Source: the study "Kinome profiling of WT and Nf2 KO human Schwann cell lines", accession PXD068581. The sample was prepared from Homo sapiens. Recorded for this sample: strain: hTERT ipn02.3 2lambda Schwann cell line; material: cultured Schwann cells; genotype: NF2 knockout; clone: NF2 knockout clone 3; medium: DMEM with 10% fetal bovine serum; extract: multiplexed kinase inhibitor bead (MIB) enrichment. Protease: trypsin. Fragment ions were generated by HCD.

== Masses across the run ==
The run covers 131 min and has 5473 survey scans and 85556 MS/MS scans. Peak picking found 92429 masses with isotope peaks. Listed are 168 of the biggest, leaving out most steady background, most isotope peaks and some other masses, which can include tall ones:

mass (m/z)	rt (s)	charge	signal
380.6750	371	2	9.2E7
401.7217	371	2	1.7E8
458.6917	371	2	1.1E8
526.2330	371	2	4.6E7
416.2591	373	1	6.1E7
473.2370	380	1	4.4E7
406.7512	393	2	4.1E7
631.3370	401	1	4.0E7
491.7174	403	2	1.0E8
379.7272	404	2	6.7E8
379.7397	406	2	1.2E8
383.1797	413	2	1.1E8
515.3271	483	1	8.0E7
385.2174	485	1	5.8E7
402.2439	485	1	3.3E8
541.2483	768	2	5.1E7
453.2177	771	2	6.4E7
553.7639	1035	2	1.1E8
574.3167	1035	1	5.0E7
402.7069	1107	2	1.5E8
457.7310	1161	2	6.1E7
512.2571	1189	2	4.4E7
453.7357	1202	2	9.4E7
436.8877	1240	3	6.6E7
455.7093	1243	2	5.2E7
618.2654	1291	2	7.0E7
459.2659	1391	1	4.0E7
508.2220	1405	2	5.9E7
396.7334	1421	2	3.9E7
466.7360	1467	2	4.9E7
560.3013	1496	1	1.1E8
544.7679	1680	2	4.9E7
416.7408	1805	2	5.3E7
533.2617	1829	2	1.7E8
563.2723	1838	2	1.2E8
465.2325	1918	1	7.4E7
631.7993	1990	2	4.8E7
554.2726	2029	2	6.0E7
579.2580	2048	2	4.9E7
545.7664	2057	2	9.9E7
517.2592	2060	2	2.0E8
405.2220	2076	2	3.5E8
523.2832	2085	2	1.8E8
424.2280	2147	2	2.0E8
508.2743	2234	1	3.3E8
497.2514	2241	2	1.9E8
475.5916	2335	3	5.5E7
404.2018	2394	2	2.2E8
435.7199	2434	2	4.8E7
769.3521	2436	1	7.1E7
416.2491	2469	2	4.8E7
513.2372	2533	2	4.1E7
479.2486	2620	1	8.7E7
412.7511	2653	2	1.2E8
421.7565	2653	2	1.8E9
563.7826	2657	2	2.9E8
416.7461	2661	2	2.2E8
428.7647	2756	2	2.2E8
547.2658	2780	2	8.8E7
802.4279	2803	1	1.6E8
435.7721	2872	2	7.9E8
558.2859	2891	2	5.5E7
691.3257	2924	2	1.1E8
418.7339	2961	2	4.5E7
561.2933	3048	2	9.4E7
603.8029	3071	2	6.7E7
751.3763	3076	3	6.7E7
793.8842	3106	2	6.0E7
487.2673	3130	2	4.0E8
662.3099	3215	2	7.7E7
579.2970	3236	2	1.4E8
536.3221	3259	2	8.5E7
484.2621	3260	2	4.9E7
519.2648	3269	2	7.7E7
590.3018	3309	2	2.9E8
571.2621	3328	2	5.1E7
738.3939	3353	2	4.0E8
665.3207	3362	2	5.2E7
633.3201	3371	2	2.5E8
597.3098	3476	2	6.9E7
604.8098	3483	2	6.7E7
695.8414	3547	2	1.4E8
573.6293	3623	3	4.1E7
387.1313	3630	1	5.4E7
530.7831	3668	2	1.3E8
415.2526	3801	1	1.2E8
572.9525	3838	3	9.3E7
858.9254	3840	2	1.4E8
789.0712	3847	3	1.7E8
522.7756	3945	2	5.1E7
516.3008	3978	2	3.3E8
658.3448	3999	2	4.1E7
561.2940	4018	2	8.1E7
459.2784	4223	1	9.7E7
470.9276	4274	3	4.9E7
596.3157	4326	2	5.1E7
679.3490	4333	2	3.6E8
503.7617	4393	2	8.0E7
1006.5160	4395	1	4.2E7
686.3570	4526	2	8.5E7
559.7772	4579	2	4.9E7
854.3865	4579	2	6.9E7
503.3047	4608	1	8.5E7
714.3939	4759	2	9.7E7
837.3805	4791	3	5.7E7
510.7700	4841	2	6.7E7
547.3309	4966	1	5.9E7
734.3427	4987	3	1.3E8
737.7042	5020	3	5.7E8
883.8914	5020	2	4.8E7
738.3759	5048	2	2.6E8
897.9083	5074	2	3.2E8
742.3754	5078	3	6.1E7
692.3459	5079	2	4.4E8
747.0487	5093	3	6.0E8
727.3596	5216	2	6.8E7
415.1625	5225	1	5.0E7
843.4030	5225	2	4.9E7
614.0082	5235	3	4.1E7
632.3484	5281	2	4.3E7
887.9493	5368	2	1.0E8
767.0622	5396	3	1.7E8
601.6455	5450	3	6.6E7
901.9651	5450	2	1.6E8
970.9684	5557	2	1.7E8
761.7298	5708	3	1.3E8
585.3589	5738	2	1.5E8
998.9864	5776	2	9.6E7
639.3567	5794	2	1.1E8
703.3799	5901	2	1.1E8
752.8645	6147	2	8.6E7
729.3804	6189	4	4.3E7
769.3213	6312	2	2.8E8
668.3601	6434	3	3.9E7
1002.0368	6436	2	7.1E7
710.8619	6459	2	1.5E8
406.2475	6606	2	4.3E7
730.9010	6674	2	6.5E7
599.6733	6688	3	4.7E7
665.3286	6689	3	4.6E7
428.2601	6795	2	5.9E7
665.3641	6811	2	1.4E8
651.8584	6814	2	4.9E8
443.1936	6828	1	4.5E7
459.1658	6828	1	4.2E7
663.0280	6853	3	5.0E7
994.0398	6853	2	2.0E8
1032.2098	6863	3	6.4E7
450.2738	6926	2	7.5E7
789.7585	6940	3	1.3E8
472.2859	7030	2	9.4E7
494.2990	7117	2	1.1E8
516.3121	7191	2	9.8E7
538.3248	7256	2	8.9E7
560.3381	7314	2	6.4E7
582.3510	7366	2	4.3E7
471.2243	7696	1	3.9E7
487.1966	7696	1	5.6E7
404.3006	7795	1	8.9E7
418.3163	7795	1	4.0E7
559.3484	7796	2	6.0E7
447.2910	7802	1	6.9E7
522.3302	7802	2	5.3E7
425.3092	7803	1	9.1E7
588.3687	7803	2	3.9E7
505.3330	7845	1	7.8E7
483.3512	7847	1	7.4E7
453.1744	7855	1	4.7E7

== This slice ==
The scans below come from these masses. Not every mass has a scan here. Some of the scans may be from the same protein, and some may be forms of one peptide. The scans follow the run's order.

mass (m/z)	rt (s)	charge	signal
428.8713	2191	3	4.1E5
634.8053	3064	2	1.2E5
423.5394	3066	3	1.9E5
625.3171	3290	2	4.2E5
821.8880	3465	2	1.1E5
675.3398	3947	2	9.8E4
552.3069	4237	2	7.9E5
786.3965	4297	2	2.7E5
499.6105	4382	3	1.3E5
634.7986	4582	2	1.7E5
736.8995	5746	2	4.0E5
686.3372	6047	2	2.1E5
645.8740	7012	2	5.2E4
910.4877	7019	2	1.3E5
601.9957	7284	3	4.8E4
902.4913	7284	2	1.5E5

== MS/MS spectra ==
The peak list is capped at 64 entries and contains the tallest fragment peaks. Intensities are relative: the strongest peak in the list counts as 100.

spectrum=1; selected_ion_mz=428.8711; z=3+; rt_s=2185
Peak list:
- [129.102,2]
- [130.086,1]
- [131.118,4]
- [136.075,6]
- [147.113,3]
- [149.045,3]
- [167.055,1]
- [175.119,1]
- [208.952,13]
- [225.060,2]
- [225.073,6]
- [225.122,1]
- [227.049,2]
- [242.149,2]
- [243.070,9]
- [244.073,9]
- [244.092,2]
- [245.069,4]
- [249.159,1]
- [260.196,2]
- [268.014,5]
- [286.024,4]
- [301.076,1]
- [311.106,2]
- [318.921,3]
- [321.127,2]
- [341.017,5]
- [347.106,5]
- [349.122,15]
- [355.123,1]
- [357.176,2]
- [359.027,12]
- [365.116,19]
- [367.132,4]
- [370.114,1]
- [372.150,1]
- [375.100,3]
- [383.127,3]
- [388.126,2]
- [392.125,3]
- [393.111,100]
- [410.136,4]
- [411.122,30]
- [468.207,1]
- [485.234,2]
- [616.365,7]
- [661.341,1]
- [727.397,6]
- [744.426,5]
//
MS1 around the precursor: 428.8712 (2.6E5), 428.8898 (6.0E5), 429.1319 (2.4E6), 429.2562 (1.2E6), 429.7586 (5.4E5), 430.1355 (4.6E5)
Best hit: YLAEM[+15.9949]SYVHR - 60%
From: Ephrin type-B receptor 4 (EPHB4, P54760), if the peptide is right
Peak labels:
- imm. Y, 136.075
- y1, 175.119
- a2, 249.159
- y5, 661.341

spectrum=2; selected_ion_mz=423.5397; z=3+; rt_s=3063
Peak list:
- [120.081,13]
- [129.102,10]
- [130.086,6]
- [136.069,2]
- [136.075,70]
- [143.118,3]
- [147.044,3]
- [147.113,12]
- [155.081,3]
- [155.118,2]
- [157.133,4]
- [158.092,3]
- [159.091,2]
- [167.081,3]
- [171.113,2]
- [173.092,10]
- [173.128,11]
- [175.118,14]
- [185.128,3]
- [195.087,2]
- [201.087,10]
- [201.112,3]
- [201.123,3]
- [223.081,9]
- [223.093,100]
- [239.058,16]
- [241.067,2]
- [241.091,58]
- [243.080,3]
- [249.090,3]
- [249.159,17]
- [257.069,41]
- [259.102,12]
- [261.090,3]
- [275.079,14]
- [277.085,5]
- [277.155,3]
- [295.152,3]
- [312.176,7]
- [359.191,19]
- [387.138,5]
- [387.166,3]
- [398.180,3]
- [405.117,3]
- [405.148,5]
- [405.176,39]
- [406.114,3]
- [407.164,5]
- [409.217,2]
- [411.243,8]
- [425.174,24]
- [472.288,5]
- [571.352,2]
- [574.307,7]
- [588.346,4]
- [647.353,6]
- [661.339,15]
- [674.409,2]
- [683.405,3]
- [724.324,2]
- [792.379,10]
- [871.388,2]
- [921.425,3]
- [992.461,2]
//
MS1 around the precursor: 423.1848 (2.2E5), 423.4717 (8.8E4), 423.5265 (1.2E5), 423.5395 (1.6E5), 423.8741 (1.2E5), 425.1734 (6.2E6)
Best hit: YLAEMSYVHR - 99%
From: Ephrin type-B receptor 4 (EPHB4, P54760)
Peak labels:
- imm. Y, 136.075
- y1-NH3, 158.092
- y1, 175.118
- a2, 249.159
- b2, 277.155
- y2-NH3, 295.152
- y2, 312.176
- y3, 411.243
- y4, 574.307
- y5, 661.339
- y6, 792.379
- y7, 921.425
- y8, 992.461

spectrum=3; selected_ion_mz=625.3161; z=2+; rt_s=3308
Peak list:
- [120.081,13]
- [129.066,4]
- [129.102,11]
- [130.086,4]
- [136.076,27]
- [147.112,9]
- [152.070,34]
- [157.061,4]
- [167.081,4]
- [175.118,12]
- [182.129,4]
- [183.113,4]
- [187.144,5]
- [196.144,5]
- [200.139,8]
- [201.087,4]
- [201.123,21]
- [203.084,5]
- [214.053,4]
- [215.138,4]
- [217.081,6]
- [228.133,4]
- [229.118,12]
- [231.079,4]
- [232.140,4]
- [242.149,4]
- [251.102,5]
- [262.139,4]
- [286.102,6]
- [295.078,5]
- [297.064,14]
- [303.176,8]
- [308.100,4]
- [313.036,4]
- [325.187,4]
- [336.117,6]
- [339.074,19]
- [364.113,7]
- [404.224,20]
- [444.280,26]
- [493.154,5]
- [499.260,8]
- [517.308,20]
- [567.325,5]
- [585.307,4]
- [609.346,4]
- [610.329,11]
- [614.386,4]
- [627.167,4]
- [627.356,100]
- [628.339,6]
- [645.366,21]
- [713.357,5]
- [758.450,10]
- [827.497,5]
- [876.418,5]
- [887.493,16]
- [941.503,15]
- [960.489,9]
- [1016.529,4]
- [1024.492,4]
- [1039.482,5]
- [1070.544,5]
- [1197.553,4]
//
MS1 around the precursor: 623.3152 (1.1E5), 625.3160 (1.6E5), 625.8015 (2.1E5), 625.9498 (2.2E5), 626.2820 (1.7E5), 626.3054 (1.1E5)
Best hit: M[+15.9949]M[+15.9949]QGGVGIPSIK - 90%
From: Casein kinase I isoform epsilon (CSNK1E, P49674)
Peak labels:
- y1-H2O, 129.102
- y1-NH3, 130.086
- y1, 147.112
- b2-CH4SO, 231.079
- b2, 295.078
- y4, 444.280
- y6, 614.386
- y9, 827.497
Likely also present: VESSEFGTYYVDHTNK (3+), giving b2 229.118, y4 499.260, y6 713.357, y7 876.418, y8 1039.482, y10 1197.553

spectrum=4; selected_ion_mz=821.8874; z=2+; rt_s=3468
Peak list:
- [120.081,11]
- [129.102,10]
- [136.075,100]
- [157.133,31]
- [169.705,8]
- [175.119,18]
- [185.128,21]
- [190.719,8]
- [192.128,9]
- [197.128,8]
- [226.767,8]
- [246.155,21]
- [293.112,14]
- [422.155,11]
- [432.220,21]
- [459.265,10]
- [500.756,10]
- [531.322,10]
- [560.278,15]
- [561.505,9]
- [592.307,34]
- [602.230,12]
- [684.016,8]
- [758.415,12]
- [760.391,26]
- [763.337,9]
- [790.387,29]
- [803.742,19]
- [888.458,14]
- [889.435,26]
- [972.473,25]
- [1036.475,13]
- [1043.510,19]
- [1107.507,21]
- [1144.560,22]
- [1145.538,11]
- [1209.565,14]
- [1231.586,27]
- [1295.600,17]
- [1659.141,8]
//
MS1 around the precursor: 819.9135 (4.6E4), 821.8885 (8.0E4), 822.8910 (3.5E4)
Best hit: ALYSTAM[+15.9949]ESIQGEAR - 99%
From: Phosphatidylinositol 4-phosphate 5-kinase type-1 alpha (PIP5K1A, Q99755) (or a close relative)
Peak labels:
- imm. Y, 136.075
- a2, 157.133
- y1, 175.119
- b2, 185.128
- y2, 246.155
- y4, 432.220
- y5, 560.278
- y7, 760.391
- y8, 889.435
- y9-CH4SO, 972.473
- y9, 1036.475
- y10-CH4SO, 1043.510
- y10, 1107.507
- y11-CH4SO, 1144.560
- y12-CH4SO, 1231.586

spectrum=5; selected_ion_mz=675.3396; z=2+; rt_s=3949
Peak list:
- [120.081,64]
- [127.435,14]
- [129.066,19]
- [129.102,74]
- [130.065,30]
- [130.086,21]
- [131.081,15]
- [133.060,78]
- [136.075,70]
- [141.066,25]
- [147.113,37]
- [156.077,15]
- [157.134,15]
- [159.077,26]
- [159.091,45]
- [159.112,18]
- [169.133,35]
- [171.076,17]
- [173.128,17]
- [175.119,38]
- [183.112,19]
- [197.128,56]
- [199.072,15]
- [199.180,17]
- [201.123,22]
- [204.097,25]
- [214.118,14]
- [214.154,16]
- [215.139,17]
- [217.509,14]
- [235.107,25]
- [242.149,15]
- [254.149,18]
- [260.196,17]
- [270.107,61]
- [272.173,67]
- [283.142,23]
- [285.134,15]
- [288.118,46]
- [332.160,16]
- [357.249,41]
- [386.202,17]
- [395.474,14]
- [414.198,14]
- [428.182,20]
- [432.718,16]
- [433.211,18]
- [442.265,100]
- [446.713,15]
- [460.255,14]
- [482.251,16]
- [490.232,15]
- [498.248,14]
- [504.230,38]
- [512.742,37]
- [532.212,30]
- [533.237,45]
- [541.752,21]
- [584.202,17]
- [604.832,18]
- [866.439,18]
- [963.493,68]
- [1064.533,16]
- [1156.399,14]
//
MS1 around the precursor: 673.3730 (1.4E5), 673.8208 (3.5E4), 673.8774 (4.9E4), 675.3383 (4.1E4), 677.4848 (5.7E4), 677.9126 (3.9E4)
Best hit: ASEVPYASGMPIK - 99%
From: a variant or close relative of Phosphatidylinositol 4-phosphate 5-kinase type-1 alpha (PIP5K1A, Q99755)
Peak labels:
- y1-H2O, 129.102
- y1-NH3, 130.086
- a2, 131.081
- imm. Y, 136.075
- b2-H2O, 141.066
- y1, 147.113
- b2, 159.077
- y2, 260.196
- b3-H2O, 270.107
- b3, 288.118
- internal-PYA, 332.160
- y3, 357.249
- y9++, 482.251
- y8, 866.439
- y9, 963.493

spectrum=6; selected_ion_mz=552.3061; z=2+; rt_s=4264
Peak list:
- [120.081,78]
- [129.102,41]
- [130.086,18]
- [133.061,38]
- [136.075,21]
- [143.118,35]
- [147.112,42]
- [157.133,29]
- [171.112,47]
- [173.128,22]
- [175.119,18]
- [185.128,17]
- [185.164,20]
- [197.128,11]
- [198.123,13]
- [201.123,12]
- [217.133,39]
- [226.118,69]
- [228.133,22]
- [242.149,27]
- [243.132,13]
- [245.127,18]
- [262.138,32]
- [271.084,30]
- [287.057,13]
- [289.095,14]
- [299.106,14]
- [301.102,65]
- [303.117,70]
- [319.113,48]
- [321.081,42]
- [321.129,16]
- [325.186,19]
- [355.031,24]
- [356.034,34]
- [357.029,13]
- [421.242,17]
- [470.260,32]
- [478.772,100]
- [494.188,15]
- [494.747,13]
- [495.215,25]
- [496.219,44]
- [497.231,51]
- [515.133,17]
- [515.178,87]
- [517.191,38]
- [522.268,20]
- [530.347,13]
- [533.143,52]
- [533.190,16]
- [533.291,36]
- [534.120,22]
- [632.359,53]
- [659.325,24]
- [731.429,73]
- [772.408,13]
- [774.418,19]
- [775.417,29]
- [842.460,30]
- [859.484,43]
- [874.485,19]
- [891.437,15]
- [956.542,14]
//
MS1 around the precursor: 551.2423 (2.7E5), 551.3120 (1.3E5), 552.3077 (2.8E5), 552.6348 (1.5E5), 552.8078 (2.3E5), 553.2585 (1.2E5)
Best hit: FPQVVSALDK - 99%
From: Ephrin type-B receptor 4 (EPHB4, P54760)
Peak labels:
- imm. F, 120.081
- y1-H2O, 129.102
- y1-NH3, 130.086
- y1, 147.112
- a2, 217.133
- b2, 245.127
- y2, 262.138
- internal-PQV, 325.186
- y8-H2O++, 421.242
- y9-NH3++, 470.260
- y9++, 478.772
- y5, 533.291
- y6, 632.359
- y7, 731.429
- y8-NH3, 842.460
- y8, 859.484
- y9, 956.542

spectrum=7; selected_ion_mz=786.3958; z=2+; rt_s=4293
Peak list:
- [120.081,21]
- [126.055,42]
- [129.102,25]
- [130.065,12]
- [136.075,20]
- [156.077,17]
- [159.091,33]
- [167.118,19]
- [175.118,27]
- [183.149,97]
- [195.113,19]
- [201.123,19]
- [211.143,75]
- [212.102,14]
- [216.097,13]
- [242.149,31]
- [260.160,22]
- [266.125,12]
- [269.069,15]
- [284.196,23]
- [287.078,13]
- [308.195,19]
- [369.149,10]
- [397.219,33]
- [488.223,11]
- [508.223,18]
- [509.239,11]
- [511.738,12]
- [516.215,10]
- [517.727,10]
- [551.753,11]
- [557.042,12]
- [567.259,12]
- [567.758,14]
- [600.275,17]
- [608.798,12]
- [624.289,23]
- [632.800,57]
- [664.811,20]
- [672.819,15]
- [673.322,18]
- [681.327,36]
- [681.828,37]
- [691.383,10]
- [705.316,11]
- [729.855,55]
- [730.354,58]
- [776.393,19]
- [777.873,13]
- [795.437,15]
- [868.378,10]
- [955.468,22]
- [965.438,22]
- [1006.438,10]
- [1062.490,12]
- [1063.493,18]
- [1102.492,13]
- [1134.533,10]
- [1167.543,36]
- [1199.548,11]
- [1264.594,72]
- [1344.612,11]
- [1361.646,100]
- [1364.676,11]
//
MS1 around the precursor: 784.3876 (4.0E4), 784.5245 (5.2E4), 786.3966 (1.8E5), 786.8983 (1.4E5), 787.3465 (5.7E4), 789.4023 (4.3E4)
Best hit: LPPPPDC[+57.0215]PTSLHQL - 99%
From: Ephrin type-B receptor 4 (EPHB4, P54760)
Peak labels:
- internal-PP-CO, 167.118
- a2, 183.149
- internal-PP, 195.113
- internal-SL, 201.123
- b2, 211.143
- y2-H2O, 242.149
- y2, 260.160
- internal-HQ, 266.125
- b3, 308.195
- y3, 397.219
- y11-NH3++, 624.289
- y11++, 632.800
- y12-NH3++, 672.819
- y12-NH3++ 13C, 673.322
- y12++, 681.327
- y12++ 13C, 681.828
- y13++, 729.855
- y13++ 13C, 730.354
- y7, 795.437
- y8, 955.468
- b10, 1062.490
- y10, 1167.543
- y11, 1264.594
- y12-NH3, 1344.612
- y12, 1361.646

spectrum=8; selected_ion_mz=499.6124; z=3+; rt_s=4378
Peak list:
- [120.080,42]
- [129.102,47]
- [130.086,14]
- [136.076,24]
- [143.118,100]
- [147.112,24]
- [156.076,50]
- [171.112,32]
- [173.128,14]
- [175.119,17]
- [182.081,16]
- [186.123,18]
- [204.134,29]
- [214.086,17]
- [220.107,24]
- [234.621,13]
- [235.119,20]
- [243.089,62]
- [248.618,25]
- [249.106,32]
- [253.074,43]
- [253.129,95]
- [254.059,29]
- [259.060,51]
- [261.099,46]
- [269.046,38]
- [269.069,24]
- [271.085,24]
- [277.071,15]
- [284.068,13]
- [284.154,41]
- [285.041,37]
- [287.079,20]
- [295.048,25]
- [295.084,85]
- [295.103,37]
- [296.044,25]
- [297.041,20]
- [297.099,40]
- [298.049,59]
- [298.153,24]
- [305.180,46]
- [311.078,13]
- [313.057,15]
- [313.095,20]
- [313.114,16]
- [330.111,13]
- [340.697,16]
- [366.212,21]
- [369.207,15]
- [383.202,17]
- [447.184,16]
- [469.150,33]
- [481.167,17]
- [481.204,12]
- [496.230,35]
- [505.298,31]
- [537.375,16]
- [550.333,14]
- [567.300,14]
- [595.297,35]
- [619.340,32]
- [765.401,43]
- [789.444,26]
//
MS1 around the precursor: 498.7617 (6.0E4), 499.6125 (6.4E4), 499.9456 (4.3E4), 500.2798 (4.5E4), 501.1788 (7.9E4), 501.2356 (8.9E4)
Best hit: PGFHGVLGINSITGK - 99%
From: Anoctamin-10 (ANO10, Q9NW15)
Peak labels:
- imm. F, 120.080
- y1-H2O, 129.102
- y1-NH3, 130.086
- y1, 147.112
- y2-H2O, 186.123
- y2, 204.134
- b4++, 220.107
- b5++, 248.618
- b6++, 298.153
- y3, 305.180
- b8++, 383.202
- b5, 496.230
- y5, 505.298
- a6, 567.300
- b6, 595.297
- y6, 619.340
- b8, 765.401
- y8, 789.444

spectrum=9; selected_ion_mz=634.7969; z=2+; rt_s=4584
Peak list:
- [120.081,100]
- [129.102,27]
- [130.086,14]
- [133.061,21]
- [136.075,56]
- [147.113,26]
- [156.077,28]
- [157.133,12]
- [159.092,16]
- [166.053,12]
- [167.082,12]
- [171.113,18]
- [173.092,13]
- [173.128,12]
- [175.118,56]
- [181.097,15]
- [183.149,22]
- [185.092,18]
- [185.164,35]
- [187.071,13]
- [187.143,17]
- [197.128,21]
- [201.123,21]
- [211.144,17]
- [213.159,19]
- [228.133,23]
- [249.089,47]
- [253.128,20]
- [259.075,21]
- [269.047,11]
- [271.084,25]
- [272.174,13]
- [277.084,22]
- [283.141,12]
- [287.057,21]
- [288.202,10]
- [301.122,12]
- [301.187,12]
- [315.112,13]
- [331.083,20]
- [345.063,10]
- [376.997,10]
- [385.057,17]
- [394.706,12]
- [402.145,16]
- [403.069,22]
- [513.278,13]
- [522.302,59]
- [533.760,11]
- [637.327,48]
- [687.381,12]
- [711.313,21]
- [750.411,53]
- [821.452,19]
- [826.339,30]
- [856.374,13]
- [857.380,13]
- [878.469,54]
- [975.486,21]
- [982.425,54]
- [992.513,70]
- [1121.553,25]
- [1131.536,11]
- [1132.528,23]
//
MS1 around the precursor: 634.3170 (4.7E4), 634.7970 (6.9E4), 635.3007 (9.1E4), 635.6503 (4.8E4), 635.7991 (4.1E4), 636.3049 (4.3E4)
Best hit: M[+15.9949]ENGALDSFLR - 99%
From: Ephrin type-B receptor 4 (EPHB4, P54760) (or a close relative)
Peak labels:
- imm. F, 120.081
- y1, 175.118
- a2, 249.089
- b2-H2O, 259.075
- b2, 277.084
- y2, 288.202
- y4, 522.302
- y5, 637.327
- y6, 750.411
- y7, 821.452
- y8, 878.469
- y9-NH3, 975.486
- y9, 992.513
- y10, 1121.553

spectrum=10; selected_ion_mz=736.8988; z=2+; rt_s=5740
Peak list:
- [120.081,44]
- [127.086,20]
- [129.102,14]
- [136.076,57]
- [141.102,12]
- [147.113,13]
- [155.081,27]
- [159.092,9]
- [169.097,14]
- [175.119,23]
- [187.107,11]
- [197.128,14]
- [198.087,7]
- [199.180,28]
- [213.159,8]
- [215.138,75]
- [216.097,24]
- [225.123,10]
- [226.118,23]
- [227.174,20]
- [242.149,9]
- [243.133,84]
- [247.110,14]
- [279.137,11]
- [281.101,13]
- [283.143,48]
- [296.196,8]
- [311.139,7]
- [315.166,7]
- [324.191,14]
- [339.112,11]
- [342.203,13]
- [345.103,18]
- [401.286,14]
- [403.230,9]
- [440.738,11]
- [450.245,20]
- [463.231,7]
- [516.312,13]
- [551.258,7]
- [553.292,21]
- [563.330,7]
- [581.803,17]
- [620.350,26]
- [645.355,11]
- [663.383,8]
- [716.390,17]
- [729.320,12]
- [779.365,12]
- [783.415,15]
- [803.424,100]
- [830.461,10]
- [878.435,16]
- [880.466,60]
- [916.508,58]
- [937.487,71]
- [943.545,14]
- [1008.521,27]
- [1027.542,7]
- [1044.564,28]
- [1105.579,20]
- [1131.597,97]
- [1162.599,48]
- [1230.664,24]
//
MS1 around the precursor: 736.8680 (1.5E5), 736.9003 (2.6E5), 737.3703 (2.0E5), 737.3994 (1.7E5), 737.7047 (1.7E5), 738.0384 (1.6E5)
Best hit: ELVSQISAEDLLR - 99%
From: Ephrin type-B receptor 4 (EPHB4, P54760)
Peak labels:
- internal-VS-H2O, 169.097
- y1, 175.119
- internal-VS, 187.107
- internal-SQ-H2O, 198.087
- internal-LL-CO, 199.180
- internal-LV, 213.159
- a2, 215.138
- internal-SQ, 216.097
- b2-H2O, 225.123
- internal-LL, 227.174
- internal-QI, 242.149
- b2, 243.133
- internal-VSQ, 315.166
- b3-H2O, 324.191
- b3, 342.203
- y3, 401.286
- y8-NH3++, 450.245
- y4, 516.312
- y5, 645.355
- y6, 716.390
- y7, 803.424
- y8, 916.508
- y9-NH3, 1027.542
- y9, 1044.564
- y10, 1131.597
- y11, 1230.664

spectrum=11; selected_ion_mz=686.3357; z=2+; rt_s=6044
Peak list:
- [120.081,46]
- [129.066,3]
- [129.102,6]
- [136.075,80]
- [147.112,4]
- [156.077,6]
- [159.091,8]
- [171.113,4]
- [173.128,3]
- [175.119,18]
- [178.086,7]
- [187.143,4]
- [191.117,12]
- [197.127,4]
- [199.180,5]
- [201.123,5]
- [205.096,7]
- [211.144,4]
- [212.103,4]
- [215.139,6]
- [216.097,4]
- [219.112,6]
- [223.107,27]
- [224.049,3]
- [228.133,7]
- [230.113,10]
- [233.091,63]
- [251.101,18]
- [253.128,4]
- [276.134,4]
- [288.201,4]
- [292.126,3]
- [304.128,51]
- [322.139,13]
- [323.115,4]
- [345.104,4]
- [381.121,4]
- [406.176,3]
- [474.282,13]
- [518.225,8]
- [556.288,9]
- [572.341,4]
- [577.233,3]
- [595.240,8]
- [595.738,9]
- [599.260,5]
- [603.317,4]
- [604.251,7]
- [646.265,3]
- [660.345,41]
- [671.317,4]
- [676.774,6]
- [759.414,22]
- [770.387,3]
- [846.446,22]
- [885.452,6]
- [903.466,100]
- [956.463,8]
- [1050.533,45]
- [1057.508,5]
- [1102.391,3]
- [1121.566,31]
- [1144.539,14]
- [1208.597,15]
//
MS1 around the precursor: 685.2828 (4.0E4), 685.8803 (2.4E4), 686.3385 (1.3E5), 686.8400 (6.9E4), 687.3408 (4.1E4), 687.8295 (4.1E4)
Best hit: YSAFGSVGEWLR - 99%
From: Ephrin type-B receptor 4 (EPHB4, P54760)
Peak labels:
- imm. F, 120.081
- imm. Y, 136.075
- imm. W, 159.091
- y1, 175.119
- internal-AF-CO, 191.117
- internal-FG, 205.096
- internal-AF, 219.112
- a2, 223.107
- b2-H2O, 233.091
- b2, 251.101
- internal-AFG, 276.134
- y2, 288.201
- internal-FGS, 292.126
- b3-H2O, 304.128
- b3, 322.139
- y3, 474.282
- y4, 603.317
- y5, 660.345
- y6, 759.414
- y7, 846.446
- y8-H2O, 885.452
- y8, 903.466
- y9, 1050.533
- y10, 1121.566
- y11, 1208.597

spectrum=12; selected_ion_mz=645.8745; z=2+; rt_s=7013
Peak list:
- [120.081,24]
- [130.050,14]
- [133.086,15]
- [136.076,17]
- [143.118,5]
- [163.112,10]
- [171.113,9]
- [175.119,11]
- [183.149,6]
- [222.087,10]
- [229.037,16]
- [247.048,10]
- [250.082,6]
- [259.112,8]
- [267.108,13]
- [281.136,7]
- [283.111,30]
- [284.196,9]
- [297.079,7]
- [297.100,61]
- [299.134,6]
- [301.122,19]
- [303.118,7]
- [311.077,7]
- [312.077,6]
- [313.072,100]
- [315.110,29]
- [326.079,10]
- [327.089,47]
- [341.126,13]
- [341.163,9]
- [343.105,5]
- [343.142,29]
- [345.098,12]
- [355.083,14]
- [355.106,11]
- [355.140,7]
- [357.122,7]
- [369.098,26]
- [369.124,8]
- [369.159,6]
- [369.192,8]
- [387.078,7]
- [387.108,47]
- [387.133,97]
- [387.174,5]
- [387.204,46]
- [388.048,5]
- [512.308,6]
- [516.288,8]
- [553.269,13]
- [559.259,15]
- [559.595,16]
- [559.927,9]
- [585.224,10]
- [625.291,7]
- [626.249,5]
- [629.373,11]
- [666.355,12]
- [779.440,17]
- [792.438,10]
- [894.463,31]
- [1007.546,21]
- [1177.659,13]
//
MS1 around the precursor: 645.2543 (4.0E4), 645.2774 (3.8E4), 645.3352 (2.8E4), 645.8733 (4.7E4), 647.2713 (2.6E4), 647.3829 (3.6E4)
Best hit: IGIIDILQSYR - 99%
From: Phosphatidylinositol 4-phosphate 5-kinase type-1 alpha (PIP5K1A, Q99755) (or a close relative)
Peak labels:
- imm. Y, 136.076
- a2, 143.118
- b2, 171.113
- y1, 175.119
- b3, 284.196
- b5, 512.308
- y4, 553.269
- y5, 666.355
- y6, 779.440
- y7, 894.463
- y8, 1007.546
- y10, 1177.659

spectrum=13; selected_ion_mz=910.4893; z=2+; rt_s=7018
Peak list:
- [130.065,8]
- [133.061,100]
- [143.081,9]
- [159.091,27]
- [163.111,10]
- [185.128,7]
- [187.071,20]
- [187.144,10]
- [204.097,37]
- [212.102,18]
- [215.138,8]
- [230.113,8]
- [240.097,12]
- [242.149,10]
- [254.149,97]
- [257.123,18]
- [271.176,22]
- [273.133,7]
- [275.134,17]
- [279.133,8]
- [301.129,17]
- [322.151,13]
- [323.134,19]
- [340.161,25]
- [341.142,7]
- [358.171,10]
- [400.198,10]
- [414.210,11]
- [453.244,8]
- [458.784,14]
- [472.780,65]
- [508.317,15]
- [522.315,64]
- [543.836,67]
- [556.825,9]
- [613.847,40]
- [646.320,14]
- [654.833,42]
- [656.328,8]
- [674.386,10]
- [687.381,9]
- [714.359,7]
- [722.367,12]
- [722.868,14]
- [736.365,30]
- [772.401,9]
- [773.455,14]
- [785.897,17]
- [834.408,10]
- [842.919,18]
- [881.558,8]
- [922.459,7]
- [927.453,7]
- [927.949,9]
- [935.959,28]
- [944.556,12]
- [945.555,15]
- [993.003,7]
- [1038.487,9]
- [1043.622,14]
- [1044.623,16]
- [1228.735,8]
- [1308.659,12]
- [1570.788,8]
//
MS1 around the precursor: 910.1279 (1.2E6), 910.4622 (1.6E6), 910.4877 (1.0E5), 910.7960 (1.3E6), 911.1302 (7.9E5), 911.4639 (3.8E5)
Best hit: LNDGQFTVIQLVGM[+15.9949]LR - 60%
From: Ephrin type-B receptor 4 (EPHB4, P54760) (or a close relative), if the peptide is right
Peak labels:
- y2-NH3, 271.176
- y6-NH3, 687.381
- y8-CH4SO, 881.558
- y8, 945.555
- y9, 1044.623
- y11-CH4SO, 1228.735

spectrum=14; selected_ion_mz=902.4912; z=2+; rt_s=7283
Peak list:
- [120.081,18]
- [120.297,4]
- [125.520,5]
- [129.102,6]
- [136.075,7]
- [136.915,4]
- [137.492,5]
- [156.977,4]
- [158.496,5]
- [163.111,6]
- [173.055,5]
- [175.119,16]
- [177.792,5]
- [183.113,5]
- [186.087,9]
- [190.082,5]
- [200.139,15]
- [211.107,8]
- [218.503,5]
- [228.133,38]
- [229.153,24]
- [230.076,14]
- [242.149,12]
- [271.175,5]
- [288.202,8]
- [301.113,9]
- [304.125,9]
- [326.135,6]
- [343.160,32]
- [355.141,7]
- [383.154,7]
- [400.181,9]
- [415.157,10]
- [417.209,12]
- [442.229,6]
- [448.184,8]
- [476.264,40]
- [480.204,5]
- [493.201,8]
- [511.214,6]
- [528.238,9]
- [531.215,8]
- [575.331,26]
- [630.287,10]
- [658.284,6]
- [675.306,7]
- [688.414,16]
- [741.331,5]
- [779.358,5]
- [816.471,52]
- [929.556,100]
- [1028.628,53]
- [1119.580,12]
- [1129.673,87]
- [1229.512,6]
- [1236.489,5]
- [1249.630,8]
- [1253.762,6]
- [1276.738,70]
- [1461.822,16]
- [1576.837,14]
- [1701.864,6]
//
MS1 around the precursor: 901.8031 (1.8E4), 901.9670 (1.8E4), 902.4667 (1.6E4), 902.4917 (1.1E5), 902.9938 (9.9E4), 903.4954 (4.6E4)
Best hit: LNDGQFTVIQLVGMLR - 99%
From: Ephrin type-B receptor 4 (EPHB4, P54760) (or a close relative)
Peak labels:
- imm. F, 120.081
- internal-DG, 173.055
- y1, 175.119
- internal-GQ, 186.087
- a2, 200.139
- b2-NH3, 211.107
- b2, 228.133
- internal-ND, 230.076
- internal-IQ, 242.149
- y2-NH3, 271.175
- y2, 288.202
- internal-DGQ, 301.113
- b3-NH3, 326.135
- b3, 343.160
- b4-NH3, 383.154
- b4, 400.181
- internal-NDGQ, 415.157
- internal-DGQF, 448.184
- y4, 476.264
- b5-NH3, 511.214
- b5, 528.238
- y5, 575.331
- b6-NH3, 658.284
- b6, 675.306
- y6, 688.414
- y7, 816.471
- y8, 929.556
- y9, 1028.628
- y10, 1129.673
- y11, 1276.738
- y13, 1461.822
- y14, 1576.837

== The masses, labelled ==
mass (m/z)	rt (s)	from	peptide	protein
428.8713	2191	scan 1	YLAEM[+15.9949]SYVHR (uncertain)	EPHB4, if the peptide is right
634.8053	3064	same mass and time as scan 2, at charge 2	YLAEMSYVHR	EPHB4
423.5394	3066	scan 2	YLAEMSYVHR	EPHB4
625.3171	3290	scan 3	M[+15.9949]M[+15.9949]QGGVGIPSIK	CSNK1E
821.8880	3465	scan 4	ALYSTAM[+15.9949]ESIQGEAR	PIP5K1A (or a close relative)
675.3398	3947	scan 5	ASEVPYASGMPIK	a variant or close relative of PIP5K1A
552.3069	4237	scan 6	FPQVVSALDK	EPHB4
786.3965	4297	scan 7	LPPPPDC[+57.0215]PTSLHQL	EPHB4
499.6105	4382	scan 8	PGFHGVLGINSITGK	ANO10
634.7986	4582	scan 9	M[+15.9949]ENGALDSFLR	EPHB4 (or a close relative)
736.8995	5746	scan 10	ELVSQISAEDLLR	EPHB4
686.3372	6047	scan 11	YSAFGSVGEWLR	EPHB4
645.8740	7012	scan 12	IGIIDILQSYR	PIP5K1A (or a close relative)
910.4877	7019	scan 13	LNDGQFTVIQLVGM[+15.9949]LR (uncertain)	EPHB4 (or a close relative), if the peptide is right
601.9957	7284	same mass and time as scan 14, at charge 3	LNDGQFTVIQLVGMLR	EPHB4 (or a close relative)
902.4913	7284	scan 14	LNDGQFTVIQLVGMLR	EPHB4 (or a close relative)

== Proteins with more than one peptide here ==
- Scans 2, 6, 7, 9, 10, 11 and 14: 7 peptides of Ephrin type-B receptor 4 (EPHB4, P54760). These scans cover residues 696-722, 730-739, 839-852, 867-876, 906-917 and 937-949 of its 987 residues. 2 of the peptides could also come from a close relative. Scans 1 and 13 may belong here too.
- Scans 4, 5 and 12: 3 peptides of Phosphatidylinositol 4-phosphate 5-kinase type-1 alpha (PIP5K1A, Q99755) or of its close relatives.